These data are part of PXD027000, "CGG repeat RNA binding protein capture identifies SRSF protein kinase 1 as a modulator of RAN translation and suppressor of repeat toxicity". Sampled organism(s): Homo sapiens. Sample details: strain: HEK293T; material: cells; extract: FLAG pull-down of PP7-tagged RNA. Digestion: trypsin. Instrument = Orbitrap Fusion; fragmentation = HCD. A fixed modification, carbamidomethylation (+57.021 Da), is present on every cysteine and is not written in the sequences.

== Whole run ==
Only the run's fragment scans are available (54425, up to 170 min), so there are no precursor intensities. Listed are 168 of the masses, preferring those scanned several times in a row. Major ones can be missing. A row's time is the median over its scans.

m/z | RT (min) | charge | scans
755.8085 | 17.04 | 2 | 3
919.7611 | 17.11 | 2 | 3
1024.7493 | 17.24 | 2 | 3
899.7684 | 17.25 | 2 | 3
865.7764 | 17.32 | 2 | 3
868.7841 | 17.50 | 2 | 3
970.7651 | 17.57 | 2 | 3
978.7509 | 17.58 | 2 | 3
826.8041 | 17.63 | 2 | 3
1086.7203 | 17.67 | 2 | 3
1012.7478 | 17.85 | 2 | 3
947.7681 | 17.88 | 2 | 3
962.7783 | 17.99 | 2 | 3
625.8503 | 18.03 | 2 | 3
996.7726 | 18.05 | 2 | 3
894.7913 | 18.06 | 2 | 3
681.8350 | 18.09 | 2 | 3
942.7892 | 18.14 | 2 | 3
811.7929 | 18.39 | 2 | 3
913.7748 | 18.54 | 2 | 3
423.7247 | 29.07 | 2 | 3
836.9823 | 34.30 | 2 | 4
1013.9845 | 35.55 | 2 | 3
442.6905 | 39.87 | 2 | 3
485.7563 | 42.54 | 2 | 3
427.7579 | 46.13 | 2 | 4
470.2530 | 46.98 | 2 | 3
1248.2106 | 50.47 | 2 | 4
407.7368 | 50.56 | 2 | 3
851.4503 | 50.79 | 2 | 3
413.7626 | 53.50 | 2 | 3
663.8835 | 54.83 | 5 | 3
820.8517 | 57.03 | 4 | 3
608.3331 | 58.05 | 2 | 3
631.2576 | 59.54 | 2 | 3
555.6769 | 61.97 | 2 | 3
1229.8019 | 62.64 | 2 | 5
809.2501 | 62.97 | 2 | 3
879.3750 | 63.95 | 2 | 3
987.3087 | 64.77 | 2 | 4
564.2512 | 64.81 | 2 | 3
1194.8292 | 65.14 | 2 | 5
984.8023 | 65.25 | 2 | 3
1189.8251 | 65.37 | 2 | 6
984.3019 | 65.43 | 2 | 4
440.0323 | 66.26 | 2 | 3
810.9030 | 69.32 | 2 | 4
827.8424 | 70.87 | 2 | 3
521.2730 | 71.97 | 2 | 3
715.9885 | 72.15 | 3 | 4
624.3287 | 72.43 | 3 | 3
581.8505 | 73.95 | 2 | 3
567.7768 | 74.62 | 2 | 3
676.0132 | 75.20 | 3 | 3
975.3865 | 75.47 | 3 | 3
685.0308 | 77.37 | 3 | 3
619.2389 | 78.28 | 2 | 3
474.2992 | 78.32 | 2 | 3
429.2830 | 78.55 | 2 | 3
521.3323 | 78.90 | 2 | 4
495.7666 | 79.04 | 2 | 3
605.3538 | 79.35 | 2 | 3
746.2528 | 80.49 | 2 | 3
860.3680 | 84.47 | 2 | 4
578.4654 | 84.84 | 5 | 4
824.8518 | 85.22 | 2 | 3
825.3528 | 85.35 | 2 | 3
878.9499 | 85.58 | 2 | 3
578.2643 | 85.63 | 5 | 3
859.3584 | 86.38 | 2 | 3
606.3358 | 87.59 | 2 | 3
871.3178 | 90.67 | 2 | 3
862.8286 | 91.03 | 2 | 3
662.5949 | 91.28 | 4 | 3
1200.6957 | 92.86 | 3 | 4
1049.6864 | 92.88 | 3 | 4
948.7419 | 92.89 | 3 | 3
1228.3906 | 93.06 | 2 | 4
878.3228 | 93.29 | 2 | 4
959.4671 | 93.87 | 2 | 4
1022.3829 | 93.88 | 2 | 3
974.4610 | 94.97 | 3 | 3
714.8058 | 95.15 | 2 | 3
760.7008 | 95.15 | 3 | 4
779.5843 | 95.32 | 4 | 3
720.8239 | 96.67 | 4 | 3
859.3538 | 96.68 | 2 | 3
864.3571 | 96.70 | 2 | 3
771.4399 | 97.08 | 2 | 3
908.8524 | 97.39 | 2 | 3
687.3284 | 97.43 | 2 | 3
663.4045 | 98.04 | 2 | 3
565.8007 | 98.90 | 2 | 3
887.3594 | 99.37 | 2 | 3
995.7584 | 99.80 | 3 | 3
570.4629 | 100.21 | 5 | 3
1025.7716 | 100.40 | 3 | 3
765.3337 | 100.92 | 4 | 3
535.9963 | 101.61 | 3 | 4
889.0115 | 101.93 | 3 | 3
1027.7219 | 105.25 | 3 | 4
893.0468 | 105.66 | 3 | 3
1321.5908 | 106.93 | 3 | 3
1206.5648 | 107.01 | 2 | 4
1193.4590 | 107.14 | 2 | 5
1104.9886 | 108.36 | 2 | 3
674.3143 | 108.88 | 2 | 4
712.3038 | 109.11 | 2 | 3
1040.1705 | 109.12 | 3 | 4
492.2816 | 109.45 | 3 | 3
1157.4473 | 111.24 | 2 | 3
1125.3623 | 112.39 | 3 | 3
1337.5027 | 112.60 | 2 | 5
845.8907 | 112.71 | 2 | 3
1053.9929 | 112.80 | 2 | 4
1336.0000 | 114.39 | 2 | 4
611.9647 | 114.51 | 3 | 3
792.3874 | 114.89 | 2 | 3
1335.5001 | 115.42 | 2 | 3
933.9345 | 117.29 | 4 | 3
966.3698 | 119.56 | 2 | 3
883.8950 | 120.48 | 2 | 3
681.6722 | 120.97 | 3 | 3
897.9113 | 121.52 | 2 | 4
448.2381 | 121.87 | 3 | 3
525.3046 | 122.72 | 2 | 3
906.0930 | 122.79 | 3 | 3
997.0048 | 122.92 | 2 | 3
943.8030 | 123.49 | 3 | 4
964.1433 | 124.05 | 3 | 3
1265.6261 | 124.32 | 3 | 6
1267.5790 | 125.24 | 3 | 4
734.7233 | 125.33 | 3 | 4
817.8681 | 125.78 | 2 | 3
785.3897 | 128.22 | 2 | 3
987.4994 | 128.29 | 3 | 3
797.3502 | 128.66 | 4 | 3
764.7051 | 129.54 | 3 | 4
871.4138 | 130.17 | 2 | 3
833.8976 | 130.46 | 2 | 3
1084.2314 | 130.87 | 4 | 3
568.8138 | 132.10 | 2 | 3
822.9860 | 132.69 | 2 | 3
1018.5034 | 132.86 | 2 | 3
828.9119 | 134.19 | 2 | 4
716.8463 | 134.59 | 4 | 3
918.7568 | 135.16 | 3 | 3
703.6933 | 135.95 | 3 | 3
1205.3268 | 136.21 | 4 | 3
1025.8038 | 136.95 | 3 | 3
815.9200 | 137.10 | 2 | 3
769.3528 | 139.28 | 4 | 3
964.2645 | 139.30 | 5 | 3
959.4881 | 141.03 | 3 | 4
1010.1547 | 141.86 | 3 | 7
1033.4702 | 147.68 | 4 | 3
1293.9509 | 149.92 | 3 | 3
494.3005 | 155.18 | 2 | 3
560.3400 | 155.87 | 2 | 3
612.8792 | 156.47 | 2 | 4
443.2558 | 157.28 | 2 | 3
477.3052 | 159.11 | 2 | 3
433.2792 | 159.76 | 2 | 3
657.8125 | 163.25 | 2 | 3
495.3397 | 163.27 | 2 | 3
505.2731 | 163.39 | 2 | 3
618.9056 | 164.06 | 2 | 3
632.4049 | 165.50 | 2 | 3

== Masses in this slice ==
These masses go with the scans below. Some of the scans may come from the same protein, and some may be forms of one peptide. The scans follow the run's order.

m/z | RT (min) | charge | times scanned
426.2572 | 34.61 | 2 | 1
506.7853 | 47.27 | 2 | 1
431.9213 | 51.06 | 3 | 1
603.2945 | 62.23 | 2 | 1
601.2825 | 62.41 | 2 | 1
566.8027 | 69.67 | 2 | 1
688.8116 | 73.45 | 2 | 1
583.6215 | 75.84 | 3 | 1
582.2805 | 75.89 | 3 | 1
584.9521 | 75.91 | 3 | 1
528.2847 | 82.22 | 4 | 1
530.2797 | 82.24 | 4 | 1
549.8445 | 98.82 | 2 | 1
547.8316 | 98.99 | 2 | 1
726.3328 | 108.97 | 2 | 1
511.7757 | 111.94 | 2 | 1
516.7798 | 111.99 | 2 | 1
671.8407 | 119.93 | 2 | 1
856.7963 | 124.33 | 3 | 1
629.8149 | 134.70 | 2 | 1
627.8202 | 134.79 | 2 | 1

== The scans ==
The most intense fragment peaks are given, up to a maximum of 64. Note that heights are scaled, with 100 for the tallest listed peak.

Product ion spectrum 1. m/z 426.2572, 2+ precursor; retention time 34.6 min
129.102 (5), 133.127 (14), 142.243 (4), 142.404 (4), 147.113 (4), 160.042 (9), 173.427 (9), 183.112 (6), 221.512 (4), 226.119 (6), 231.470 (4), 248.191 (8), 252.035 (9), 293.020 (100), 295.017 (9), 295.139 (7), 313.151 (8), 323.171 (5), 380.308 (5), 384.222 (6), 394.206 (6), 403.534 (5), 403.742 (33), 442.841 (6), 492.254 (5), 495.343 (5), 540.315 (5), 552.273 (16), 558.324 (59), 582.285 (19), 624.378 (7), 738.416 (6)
Likeliest peptide: LNEDK(+4.03)PK(+4.03) [good]
From: Peptidyl-prolyl cis-trans isomerase FKBP3 (FKBP3, Q00688)
Assignments:
ion	m/z
y1-H2O+	133.13
y2+	248.19
y3+	380.31
y4+	495.34
y5+	624.38
y6+	738.42

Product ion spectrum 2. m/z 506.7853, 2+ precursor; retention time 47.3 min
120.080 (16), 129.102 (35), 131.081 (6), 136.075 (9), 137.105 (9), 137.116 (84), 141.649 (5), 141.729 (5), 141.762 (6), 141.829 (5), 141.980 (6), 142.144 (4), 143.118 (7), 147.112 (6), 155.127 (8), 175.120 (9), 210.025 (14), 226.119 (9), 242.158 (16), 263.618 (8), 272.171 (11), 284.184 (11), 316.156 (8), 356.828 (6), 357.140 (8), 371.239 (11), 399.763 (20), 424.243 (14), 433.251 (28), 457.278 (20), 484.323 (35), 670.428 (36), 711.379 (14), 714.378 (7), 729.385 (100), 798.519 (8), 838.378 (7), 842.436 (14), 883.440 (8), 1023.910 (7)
Likeliest peptide: FK(+8.01)GTESISK(+8.01) [firm]
From: Peptidyl-prolyl cis-trans isomerase FKBP3 (FKBP3, Q00688)
Assignments:
ion	m/z
imm F	120.08
y1-H2O+	137.12
y1+	155.13
y2+	242.16
b2+	284.18
b4-H2O+	424.24
y8++	433.25
y7-H2O+	711.38
y7+	729.39

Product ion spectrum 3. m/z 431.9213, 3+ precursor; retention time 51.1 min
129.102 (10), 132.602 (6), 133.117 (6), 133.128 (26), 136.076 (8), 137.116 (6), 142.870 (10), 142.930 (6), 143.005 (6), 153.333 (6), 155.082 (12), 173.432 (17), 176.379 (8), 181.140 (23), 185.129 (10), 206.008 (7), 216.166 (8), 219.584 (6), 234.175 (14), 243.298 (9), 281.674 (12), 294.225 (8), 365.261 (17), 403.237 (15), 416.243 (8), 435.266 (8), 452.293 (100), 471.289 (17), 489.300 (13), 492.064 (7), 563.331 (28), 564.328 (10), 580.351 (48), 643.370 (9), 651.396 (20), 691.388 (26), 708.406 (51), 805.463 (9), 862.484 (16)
Likeliest peptide: TK(+4.03)TPGPGAQSALR(+6.02) [firm]
From: Small ribosomal subunit protein uS11 (RPS14, P62263)
Assignments:
ion	m/z
internal PG	155.08
y1+	181.14
internal AL	185.13
b2-H2O+	216.17
b2+	234.18
y5-H2O++	281.67
y2+	294.23
y3+	365.26
y8++	403.24
y4-NH3+	435.27
y4+	452.29
b5-H2O+	471.29
b5+	489.30
y5-NH3+	563.33
y5+	580.35
b7+	643.37
y6+	651.40
y7-NH3+	691.39
y7+	708.41
y8+	805.46
y9+	862.48

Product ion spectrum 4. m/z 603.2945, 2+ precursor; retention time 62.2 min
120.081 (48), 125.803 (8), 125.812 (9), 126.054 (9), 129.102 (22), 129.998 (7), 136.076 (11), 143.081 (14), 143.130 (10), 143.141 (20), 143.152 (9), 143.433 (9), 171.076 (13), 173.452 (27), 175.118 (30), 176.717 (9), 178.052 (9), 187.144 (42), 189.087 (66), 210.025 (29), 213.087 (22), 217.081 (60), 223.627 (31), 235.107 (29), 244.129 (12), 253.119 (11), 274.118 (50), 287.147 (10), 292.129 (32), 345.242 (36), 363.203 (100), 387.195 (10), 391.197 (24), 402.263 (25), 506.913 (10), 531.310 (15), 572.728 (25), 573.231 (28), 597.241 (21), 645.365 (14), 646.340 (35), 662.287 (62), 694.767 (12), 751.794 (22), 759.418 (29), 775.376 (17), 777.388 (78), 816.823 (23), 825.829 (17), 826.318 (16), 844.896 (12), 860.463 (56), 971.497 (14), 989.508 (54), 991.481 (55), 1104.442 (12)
Likeliest peptide: SEETLDEGPPK(+4.03) [firm]
From: Peptidyl-prolyl cis-trans isomerase FKBP3 (FKBP3, Q00688)
Assignments:
ion	m/z
a2+	189.09
b2+	217.08
y3+	345.24
y4+	402.26
y5+	531.31
y6+	646.34
y7+	759.42
y8+	860.46
y9-H2O+	971.50
y9+	989.51

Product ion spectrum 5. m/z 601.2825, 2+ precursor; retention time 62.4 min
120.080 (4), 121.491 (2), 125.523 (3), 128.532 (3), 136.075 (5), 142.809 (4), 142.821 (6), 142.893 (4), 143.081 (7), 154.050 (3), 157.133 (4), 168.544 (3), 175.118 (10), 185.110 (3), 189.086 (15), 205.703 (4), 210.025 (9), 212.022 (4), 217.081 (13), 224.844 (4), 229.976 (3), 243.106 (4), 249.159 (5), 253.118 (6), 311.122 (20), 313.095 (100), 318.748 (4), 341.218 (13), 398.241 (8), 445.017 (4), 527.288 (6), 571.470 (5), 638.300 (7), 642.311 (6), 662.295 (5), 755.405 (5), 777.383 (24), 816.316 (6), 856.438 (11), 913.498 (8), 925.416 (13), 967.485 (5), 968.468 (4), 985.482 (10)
Against scan 4, the neutral mass is about 4.02 Da lighter. Shared peaks include that scan's b2+. Moved by the same mass: that scan's y3+ to 341.22, y4+ to 398.24, y5+ to 527.29, y6+ to 642.31, y7+ to 755.41.
Likeliest peptide: SEETLDEGPPK [firm]
From: Peptidyl-prolyl cis-trans isomerase FKBP3 (FKBP3, Q00688)
Assignments:
ion	m/z
a2+	189.09
b2+	217.08
y3+	341.22
y4+	398.24
y5+	527.29
y6+	642.31
y7+	755.41
y8+	856.44
y9-H2O+	967.49
y9-NH3+	968.47
y9+	985.48

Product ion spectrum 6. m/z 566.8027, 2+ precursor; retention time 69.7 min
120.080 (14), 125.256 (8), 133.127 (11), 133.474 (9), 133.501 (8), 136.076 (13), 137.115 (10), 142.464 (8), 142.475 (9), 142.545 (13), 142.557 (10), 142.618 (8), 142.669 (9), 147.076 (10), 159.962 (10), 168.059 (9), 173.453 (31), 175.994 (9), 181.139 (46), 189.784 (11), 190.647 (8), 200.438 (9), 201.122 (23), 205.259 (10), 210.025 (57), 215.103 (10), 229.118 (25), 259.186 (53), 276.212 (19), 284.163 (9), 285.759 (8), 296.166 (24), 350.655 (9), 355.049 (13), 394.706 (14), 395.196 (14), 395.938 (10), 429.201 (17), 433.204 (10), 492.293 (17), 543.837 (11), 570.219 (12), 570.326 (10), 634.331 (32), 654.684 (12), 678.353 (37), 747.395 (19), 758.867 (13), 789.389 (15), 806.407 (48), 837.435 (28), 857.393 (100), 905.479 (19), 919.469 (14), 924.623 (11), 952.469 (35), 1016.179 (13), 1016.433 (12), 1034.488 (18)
Likeliest peptide: unidentified

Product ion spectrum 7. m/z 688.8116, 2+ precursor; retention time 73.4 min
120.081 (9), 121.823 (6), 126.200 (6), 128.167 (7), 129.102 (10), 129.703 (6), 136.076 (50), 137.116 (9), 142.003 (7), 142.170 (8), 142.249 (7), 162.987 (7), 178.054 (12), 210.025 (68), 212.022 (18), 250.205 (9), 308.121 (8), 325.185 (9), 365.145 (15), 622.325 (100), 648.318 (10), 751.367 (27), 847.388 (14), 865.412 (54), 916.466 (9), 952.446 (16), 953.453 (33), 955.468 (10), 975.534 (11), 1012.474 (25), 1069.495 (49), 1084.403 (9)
Likeliest peptide: SGYGFNEPEQSR(+6.02) [good]
From: DBIRD complex subunit ZNF326 (ZNF326, Q5BKZ1)
Assignments:
ion	m/z
imm F	120.08
imm Y	136.08
b3+	308.12
b4+	365.15
y5+	622.33
y6+	751.37
y7-H2O+	847.39
y7+	865.41
y8+	1012.47
y9+	1069.50

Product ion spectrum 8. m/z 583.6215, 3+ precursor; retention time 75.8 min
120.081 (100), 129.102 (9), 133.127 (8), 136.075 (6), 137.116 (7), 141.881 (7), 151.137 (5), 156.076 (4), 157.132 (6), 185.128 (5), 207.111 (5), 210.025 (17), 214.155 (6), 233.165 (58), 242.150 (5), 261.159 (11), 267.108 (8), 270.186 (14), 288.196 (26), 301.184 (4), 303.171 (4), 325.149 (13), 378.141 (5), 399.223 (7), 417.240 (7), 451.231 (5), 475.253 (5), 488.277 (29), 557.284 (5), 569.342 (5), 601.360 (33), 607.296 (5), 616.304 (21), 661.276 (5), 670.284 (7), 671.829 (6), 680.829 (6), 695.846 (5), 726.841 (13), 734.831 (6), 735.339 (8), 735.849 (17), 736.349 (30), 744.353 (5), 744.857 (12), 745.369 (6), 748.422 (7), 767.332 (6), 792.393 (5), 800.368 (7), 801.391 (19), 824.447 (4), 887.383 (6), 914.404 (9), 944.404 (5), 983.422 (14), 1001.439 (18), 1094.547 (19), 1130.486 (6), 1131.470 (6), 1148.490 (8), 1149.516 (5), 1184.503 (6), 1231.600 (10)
Likeliest peptide: FLQEHGSDSFLAEHK(+4.03) [firm]
From: Peptidyl-prolyl cis-trans isomerase FKBP3 (FKBP3, Q00688)
Assignments:
ion	m/z
imm F	120.08
y1-H2O+	133.13
y1+	151.14
internal LA-CO	157.13
internal LA	185.13
internal LQ-CO	214.16
a2+	233.17
internal LQ	242.15
b2+	261.16
internal EH	267.11
y2-H2O+	270.19
y2+	288.20
y5++	301.18
y3-H2O+	399.22
y3+	417.24
internal LAEH	451.23
y4+	488.28
y5+	601.36
y11-H2O++	607.30
y11++	616.30
y12-H2O++	671.83
y12++	680.83
y13-H2O++	735.85
y13-NH3++	736.35
y13++	744.86
y6+	748.42
y14-H2O++	792.39
y14++	801.39
b8+	914.40
b9-H2O+	983.42
b9+	1001.44
y10+	1094.55
b10-H2O+	1130.49
b10-NH3+	1131.47
b10+	1148.49
y11+	1231.60

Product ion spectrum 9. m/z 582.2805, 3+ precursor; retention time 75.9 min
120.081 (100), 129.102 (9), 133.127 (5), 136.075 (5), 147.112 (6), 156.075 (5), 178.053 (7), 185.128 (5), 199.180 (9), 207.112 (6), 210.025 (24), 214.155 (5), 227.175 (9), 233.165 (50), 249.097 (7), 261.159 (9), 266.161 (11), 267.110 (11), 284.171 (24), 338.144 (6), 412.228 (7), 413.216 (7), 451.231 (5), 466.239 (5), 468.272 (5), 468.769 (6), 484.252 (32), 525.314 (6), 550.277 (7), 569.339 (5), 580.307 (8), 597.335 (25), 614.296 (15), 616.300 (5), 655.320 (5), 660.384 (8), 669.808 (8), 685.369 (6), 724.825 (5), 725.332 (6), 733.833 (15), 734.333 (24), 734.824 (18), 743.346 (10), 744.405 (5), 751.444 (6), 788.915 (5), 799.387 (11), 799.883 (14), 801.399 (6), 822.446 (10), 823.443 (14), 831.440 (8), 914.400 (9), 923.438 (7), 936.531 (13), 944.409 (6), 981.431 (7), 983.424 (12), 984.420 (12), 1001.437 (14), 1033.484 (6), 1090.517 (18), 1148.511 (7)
Relative to scan 8, the neutral mass is about 4.02 Da lighter. Shared peaks include that scan's b2+, b8+, b9+ and b10+. Moved by the same mass: that scan's y1+ to 147.11, y2+ to 284.17, y3+ to 413.22, y4+ to 484.25, y5+ to 597.34.
Likeliest peptide: FLQEHGSDSFLAEHK [firm]
From: Peptidyl-prolyl cis-trans isomerase FKBP3 (FKBP3, Q00688)
Assignments:
ion	m/z
imm F	120.08
y1-H2O+	129.10
y1+	147.11
internal LA	185.13
y3++	207.11
a2+	233.17
internal EH-H2O	249.10
b2+	261.16
y2-H2O+	266.16
internal EH	267.11
y2+	284.17
internal AEH	338.14
y3+	413.22
internal LAEH	451.23
y4-H2O+	466.24
y4+	484.25
y5-NH3+	580.31
y5+	597.34
y11++	614.30
b5+	655.32
y12-H2O++	669.81
y13-H2O++	733.83
y13-NH3++	734.33
y6+	744.41
b7+	799.39
y7+	831.44
b8+	914.40
b9-H2O+	983.42
b9-NH3+	984.42
b9+	1001.44
y9+	1033.48
y10+	1090.52
b10+	1148.51

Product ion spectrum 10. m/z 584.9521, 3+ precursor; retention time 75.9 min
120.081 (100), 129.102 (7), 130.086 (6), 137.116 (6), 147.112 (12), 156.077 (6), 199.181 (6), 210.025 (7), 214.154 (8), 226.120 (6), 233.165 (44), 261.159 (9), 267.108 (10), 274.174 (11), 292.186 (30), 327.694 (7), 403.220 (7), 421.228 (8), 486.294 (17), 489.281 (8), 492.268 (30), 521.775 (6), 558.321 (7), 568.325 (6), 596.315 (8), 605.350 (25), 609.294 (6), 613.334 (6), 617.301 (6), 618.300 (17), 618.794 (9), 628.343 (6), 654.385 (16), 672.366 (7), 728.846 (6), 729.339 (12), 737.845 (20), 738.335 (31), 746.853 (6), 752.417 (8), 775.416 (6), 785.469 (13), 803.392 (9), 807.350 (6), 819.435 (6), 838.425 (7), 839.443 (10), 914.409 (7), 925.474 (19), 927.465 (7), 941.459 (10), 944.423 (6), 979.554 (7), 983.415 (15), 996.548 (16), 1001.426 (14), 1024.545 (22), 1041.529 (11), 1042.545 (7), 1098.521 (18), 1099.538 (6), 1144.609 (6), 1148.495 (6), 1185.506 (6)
Compared with scan 9, this peptide measures about 8.01 Da heavier. Shared peaks include scan 9's b2+, b8+, b9+ and b10+. Shifted by that mass: scan 9's y2+ to 292.19, y3+ to 421.23, y4+ to 492.27, y5+ to 605.35, y6+ to 752.42.
Likeliest peptide: FLQEHGSDSFLAEHK(+8.01) [firm]
From: Peptidyl-prolyl cis-trans isomerase FKBP3 (FKBP3, Q00688)
Assignments:
ion	m/z
imm F	120.08
y1-H2O+	137.12
a2+	233.17
b2+	261.16
internal EH	267.11
y2-H2O+	274.17
y2+	292.19
y3-H2O+	403.22
y3+	421.23
y4+	492.27
y5+	605.35
y11-H2O++	609.29
y11++	618.30
y13-H2O++	737.85
y13-NH3++	738.34
y13++	746.85
y6+	752.42
y14++	803.39
y7+	839.44
b8+	914.41
b9-H2O+	983.42
b9+	1001.43
y9+	1041.53
y10+	1098.52
b10+	1148.50

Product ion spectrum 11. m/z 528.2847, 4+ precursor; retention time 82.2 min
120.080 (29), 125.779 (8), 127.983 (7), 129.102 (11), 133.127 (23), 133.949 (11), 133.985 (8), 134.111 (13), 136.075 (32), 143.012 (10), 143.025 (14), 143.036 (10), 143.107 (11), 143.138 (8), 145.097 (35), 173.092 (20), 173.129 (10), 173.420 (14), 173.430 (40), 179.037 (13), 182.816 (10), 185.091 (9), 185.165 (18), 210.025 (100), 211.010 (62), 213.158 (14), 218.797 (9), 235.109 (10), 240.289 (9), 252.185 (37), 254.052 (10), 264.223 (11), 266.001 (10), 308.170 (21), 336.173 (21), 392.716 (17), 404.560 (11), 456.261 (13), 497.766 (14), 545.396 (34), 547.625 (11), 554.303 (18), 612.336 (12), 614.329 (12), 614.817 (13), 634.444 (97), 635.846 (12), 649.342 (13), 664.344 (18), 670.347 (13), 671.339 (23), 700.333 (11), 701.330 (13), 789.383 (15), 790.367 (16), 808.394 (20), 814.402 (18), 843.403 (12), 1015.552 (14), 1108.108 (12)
Likeliest peptide: TANK(+4.03)DHLVTAYNHLFETK(+4.03) [fair]
From: Peptidyl-prolyl cis-trans isomerase FKBP3 (FKBP3, Q00688), if the peptide is right
Assignments:
ion	m/z
imm F	120.08
y1-H2O+	133.13
y1-NH3+	134.11
imm Y	136.08
a2+	145.10
b2+	173.09
y2+	252.19
b6++	336.17
b7++	392.72
b6+	671.34

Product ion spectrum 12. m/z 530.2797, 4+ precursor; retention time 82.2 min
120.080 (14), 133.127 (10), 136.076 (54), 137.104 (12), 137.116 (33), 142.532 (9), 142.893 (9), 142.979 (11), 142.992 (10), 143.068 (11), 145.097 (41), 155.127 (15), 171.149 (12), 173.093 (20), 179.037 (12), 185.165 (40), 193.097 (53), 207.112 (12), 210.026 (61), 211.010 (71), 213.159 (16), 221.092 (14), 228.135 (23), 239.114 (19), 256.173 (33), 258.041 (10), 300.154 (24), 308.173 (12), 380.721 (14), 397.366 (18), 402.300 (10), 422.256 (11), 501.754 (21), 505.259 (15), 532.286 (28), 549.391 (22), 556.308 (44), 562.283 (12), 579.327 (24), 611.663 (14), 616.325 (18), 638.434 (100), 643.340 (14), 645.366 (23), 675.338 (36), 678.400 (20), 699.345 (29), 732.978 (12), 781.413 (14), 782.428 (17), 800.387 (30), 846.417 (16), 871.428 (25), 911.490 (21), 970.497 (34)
Likeliest peptide: TANK(+8.01)DHLVTAYNHLFETK(+8.01) [good]
From: Peptidyl-prolyl cis-trans isomerase FKBP3 (FKBP3, Q00688)
Assignments:
ion	m/z
imm F	120.08
imm Y	136.08
y1-H2O+	137.12
a2+	145.10
y1+	155.13
b2+	173.09
y2+	256.17
y4+	532.29
y10++	616.33
y5+	645.37
b6+	675.34
y6+	782.43

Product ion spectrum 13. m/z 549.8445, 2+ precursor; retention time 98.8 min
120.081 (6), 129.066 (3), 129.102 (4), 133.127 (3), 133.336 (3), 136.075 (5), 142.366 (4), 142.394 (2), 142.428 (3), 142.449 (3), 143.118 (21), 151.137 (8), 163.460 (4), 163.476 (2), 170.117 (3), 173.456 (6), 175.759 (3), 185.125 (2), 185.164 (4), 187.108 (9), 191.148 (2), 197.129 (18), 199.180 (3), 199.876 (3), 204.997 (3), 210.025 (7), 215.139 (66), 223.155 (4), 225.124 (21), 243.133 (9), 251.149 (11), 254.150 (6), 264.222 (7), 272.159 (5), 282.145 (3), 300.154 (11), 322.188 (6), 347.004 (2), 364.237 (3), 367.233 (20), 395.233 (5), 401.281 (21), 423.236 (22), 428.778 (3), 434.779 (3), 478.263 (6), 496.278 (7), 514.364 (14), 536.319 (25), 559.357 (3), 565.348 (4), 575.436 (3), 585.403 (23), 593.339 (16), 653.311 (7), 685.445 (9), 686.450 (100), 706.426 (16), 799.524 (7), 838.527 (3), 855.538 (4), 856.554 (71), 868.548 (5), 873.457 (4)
Likeliest peptide: ELGITALHIK(+4.03) [firm]
From: Small ribosomal subunit protein uS11 (RPS14, P62263)
Assignments:
ion	m/z
y1-H2O+	133.13
y1+	151.14
a2+	215.14
internal LH-CO	223.16
b2-H2O+	225.12
b2+	243.13
internal LH	251.15
y2+	264.22
a3+	272.16
b3-H2O+	282.15
b3+	300.15
internal ALH	322.19
internal LHI	364.24
b4-H2O+	395.23
y3+	401.28
internal TALH	423.24
y8++	428.78
b5-H2O+	496.28
y4+	514.36
y5+	585.40
y6+	686.45
y7+	799.52
y8+	856.55

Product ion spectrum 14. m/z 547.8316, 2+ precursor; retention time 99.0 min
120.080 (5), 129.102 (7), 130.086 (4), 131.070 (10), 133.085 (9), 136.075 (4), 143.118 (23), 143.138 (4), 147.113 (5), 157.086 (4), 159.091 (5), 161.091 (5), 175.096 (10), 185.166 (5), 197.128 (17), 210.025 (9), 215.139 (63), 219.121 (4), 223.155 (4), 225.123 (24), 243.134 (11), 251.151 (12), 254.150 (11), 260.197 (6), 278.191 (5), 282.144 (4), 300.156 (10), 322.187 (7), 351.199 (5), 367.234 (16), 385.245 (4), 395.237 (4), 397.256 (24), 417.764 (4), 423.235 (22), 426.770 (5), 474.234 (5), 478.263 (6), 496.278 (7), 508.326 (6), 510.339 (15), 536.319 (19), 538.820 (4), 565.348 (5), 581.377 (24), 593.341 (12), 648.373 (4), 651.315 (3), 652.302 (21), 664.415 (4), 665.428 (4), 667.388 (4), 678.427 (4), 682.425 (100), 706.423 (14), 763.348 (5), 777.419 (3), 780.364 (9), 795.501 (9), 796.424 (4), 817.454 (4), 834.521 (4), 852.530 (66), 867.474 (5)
Relative to scan 13, this peptide measures about 4.03 Da lighter. The peaks in common include scan 13's b2+ and b3+. Moved by the same mass: scan 13's y1+ to 147.11, y2+ to 260.20, y3+ to 397.26, y4+ to 510.34, y5+ to 581.38.
Likeliest peptide: ELGITALHIK [firm]
From: Small ribosomal subunit protein uS11 (RPS14, P62263)
Assignments:
ion	m/z
y1-H2O+	129.10
y1-NH3+	130.09
y1+	147.11
a2+	215.14
internal LH-CO	223.16
b2-H2O+	225.12
b2+	243.13
internal LH	251.15
y2+	260.20
b3-H2O+	282.14
b3+	300.16
internal ALH	322.19
internal LGIT	385.25
y3+	397.26
y8-H2O++	417.76
internal TALH	423.24
y8++	426.77
b5-H2O+	496.28
y4+	510.34
y5+	581.38
y6-H2O+	664.42
y6+	682.43
b8-H2O+	817.45
y8-H2O+	834.52
y8+	852.53

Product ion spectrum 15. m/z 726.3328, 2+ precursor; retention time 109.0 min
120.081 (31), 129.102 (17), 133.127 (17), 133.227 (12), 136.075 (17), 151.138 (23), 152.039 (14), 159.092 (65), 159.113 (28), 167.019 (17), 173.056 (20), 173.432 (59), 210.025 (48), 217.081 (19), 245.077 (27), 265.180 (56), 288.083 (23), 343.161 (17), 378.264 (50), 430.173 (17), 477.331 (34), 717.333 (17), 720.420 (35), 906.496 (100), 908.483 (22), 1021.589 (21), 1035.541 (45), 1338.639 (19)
Likeliest peptide: GDDEEWNEVLNK(+4.03) [firm]
From: RNA cytidine acetyltransferase (NAT10, Q9H0A0)
Assignments:
ion	m/z
y1-H2O+	133.13
y1+	151.14
imm W	159.09
b2+	173.06
internal DE-CO	217.08
internal DE	245.08
y2+	265.18
b3+	288.08
internal NEV	343.16
y3+	378.26
internal EWN	430.17
y4+	477.33
precursor-H2O++	717.33
y6+	720.42
y7+	906.50
y8+	1035.54

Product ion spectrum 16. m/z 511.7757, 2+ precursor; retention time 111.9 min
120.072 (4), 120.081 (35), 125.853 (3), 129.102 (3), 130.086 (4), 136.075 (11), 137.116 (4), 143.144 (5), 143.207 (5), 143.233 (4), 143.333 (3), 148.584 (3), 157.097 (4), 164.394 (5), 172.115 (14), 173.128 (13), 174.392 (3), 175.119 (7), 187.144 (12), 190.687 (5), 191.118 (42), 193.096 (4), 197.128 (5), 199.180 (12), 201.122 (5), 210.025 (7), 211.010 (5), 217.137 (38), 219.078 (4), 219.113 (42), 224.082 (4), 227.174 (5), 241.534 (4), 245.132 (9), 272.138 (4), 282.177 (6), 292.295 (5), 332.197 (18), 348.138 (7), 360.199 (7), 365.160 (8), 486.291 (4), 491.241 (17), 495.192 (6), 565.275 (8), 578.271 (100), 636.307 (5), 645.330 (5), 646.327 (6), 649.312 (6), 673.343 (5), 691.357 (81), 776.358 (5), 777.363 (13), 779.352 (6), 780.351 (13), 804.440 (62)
Likeliest peptide: AFLLSMANR [firm]
From: NK-tumor recognition protein (NKTR, P30414)
Assignments:
ion	m/z
imm F	120.08
internal LS-CO	173.13
y1+	175.12
a2+	191.12
internal LL-CO	199.18
internal LS	201.12
internal SM	219.08
b2+	219.11
internal LL	227.17
y2-NH3+	272.14
b3+	332.20
y3+	360.20
y4+	491.24
y5+	578.27
y6-H2O+	673.34
y6+	691.36
y7+	804.44

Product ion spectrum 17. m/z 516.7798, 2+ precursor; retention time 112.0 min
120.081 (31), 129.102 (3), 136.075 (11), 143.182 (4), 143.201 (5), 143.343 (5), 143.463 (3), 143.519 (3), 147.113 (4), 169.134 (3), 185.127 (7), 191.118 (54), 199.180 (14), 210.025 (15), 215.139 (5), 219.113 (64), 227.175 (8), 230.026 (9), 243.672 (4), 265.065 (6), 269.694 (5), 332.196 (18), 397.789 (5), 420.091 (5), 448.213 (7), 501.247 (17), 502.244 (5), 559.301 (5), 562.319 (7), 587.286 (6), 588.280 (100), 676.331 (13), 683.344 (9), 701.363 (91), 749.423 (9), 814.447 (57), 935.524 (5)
Relative to scan 16, this peptide measures about 10.01 Da heavier. Shared peaks include that scan's b2+ and b3+. Moved by the same mass: scan 16's y1+ to 185.13, y4+ to 501.25, y5+ to 588.28, y6+ to 701.36, y7+ to 814.45.
Likeliest peptide: AFLLSMANR(+10.01) [firm]
From: NK-tumor recognition protein (NKTR, P30414)
Assignments:
ion	m/z
imm F	120.08
y1+	185.13
a2+	191.12
internal LL-CO	199.18
b2+	219.11
internal LL	227.18
b3+	332.20
y4+	501.25
y5+	588.28
y6+	701.36
y7+	814.45

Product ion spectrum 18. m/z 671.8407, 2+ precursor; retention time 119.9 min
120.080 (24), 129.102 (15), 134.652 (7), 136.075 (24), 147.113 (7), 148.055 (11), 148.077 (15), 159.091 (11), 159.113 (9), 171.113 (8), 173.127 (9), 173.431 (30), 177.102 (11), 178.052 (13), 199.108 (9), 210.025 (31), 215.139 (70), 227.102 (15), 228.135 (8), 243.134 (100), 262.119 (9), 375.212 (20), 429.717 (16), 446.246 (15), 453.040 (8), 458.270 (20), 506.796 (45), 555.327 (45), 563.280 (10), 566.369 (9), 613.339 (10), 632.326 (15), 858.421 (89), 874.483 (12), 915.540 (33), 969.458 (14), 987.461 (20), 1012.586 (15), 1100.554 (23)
Likeliest peptide: LEIEPEWAYGK(+8.01) [firm]
From: Peptidyl-prolyl cis-trans isomerase FKBP3 (FKBP3, Q00688)
Assignments:
ion	m/z
imm Y	136.08
imm W	159.09
internal EP-CO	199.11
a2+	215.14
internal EP	227.10
b2+	243.13
y3+	375.21
y7++	429.72
y4+	446.25
y5+	632.33
y7+	858.42
y8-H2O+	969.46
y8+	987.46
y9+	1100.55

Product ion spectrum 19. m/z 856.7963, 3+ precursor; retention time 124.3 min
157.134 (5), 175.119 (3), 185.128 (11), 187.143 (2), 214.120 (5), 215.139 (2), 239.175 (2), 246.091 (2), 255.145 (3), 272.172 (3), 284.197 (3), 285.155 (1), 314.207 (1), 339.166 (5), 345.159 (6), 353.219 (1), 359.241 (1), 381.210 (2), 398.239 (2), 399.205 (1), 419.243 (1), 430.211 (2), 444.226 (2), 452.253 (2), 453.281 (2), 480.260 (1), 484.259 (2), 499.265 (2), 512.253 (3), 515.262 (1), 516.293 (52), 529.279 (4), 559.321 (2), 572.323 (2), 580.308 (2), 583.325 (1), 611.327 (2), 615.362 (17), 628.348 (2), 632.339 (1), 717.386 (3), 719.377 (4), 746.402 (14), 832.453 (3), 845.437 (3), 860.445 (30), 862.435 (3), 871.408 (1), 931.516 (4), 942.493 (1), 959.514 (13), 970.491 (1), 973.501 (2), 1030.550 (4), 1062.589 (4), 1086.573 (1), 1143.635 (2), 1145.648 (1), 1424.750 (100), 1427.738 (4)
Likeliest peptide: TTTTARLASARTLYEVSLQESIR at M+1 [fair]; or DYKRLTPISVLDHALESLDNLR [speculative]
More than one sequence is compatible with the scan.
From: RNA cytidine acetyltransferase (NAT10, Q9H0A0), if the peptide is right
Assignments for the first candidate:
ion	m/z
y1+	175.12
b9++	452.25
b6+	632.34
y12++	719.38
y7+	832.45
y8+	931.52
b18-H2O++	959.51

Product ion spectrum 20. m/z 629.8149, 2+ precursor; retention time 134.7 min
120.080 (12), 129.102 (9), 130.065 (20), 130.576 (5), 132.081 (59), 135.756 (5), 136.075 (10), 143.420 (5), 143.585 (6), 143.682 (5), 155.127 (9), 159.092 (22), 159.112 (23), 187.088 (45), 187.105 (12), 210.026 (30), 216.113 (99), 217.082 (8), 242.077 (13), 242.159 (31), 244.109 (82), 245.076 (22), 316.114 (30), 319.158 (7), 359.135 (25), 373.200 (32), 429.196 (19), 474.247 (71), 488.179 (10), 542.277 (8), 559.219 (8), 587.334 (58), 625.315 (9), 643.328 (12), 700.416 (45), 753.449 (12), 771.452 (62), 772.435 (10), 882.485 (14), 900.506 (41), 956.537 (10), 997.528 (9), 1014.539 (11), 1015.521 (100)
Likeliest peptide: GWDEALLTMSK(+8.01) [firm]
From: Peptidyl-prolyl cis-trans isomerase FKBP3 (FKBP3, Q00688)
Assignments:
ion	m/z
y1+	155.13
imm W	159.09
a2+	216.11
internal DE-CO	217.08
y2+	242.16
b2+	244.11
internal DE	245.08
internal DEA	316.11
b3+	359.14
y3+	373.20
internal DEAL	429.20
y4+	474.25
b4+	488.18
b5+	559.22
y5+	587.33
y6+	700.42
y7-H2O+	753.45
y7+	771.45
y8-H2O+	882.49
y8+	900.51
y9+	1015.52

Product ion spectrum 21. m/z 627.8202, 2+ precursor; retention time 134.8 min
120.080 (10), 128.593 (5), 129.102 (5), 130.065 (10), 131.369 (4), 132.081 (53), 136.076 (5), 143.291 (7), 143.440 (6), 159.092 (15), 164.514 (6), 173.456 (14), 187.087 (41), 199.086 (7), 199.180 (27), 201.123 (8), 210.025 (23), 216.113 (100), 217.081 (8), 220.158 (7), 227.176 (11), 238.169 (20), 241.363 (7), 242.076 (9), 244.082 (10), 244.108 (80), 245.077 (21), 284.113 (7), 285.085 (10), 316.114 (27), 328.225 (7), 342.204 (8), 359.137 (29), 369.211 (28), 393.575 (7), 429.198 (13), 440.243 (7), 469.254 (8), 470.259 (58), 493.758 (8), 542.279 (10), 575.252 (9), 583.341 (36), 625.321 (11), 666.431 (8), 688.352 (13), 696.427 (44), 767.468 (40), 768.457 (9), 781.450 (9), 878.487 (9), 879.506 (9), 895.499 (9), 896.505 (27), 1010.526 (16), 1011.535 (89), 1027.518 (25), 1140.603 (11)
Compared with scan 20, this peptide measures about 3.99 Da lighter. Shared peaks include scan 20's b2+ and b3+. Moved by the same mass: scan 20's y2+ to 238.17, y3+ to 369.21, y4+ to 470.26, y5+ to 583.34, y6+ to 696.43.
Likeliest peptide: GWDEALLTMSK(+4.03) [firm]
From: Peptidyl-prolyl cis-trans isomerase FKBP3 (FKBP3, Q00688)
Assignments:
ion	m/z
imm W	159.09
internal LL-CO	199.18
a2+	216.11
internal DE-CO	217.08
y2-H2O+	220.16
internal LL	227.18
y2+	238.17
b2+	244.11
internal DE	245.08
internal DEA	316.11
internal LLT	328.23
b3+	359.14
y3+	369.21
internal DEAL	429.20
y8-NH3++	440.24
y4+	470.26
y5+	583.34
y6+	696.43
y7+	767.47
y8-H2O+	878.49
y8+	896.51
y9+	1011.54

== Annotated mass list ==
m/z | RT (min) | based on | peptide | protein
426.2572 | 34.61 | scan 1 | LNEDK(+4.03)PK(+4.03) | FKBP3
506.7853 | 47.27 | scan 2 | FK(+8.01)GTESISK(+8.01) | FKBP3
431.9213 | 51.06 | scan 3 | TK(+4.03)TPGPGAQSALR(+6.02) | RPS14
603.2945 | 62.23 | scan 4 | SEETLDEGPPK(+4.03) | FKBP3
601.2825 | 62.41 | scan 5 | SEETLDEGPPK | FKBP3
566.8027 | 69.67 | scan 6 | not assigned | -
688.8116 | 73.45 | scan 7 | SGYGFNEPEQSR(+6.02) | ZNF326
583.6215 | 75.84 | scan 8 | FLQEHGSDSFLAEHK(+4.03) | FKBP3
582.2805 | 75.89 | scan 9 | FLQEHGSDSFLAEHK | FKBP3
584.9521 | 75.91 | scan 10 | FLQEHGSDSFLAEHK(+8.01) | FKBP3
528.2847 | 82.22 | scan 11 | TANK(+4.03)DHLVTAYNHLFETK(+4.03) (uncertain) | FKBP3, if the peptide is right
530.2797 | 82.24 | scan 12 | TANK(+8.01)DHLVTAYNHLFETK(+8.01) | FKBP3
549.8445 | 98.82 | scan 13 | ELGITALHIK(+4.03) | RPS14
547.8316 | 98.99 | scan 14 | ELGITALHIK | RPS14
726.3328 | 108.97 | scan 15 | GDDEEWNEVLNK(+4.03) | NAT10
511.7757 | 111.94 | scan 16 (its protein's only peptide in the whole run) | AFLLSMANR | NKTR (rests on one peptide)
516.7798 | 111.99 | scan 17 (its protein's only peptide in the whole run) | AFLLSMANR(+10.01) | NKTR (rests on one peptide)
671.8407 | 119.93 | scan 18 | LEIEPEWAYGK(+8.01) | FKBP3
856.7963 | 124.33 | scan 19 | TTTTARLASARTLYEVSLQESIR at M+1 (uncertain) | NAT10, if the peptide is right
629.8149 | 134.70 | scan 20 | GWDEALLTMSK(+8.01) | FKBP3
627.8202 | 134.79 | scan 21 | GWDEALLTMSK(+4.03) | FKBP3

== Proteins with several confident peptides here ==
- Scans 1, 2, 4, 5, 8, 9, 10, 12, 18, 20 and 21: 7 peptides of Peptidyl-prolyl cis-trans isomerase FKBP3 (FKBP3, Q00688). These scans cover residues 28-42, 53-70, 72-80, 90-96, 100-110, 174-184 and 190-200 of its 224 residues. Scan 11 may belong here too.
- Scans 3, 13 and 14: 2 peptides of Small ribosomal subunit protein uS11 (RPS14, P62263). These scans cover residues 87-96 and 105-117 of its 151 residues.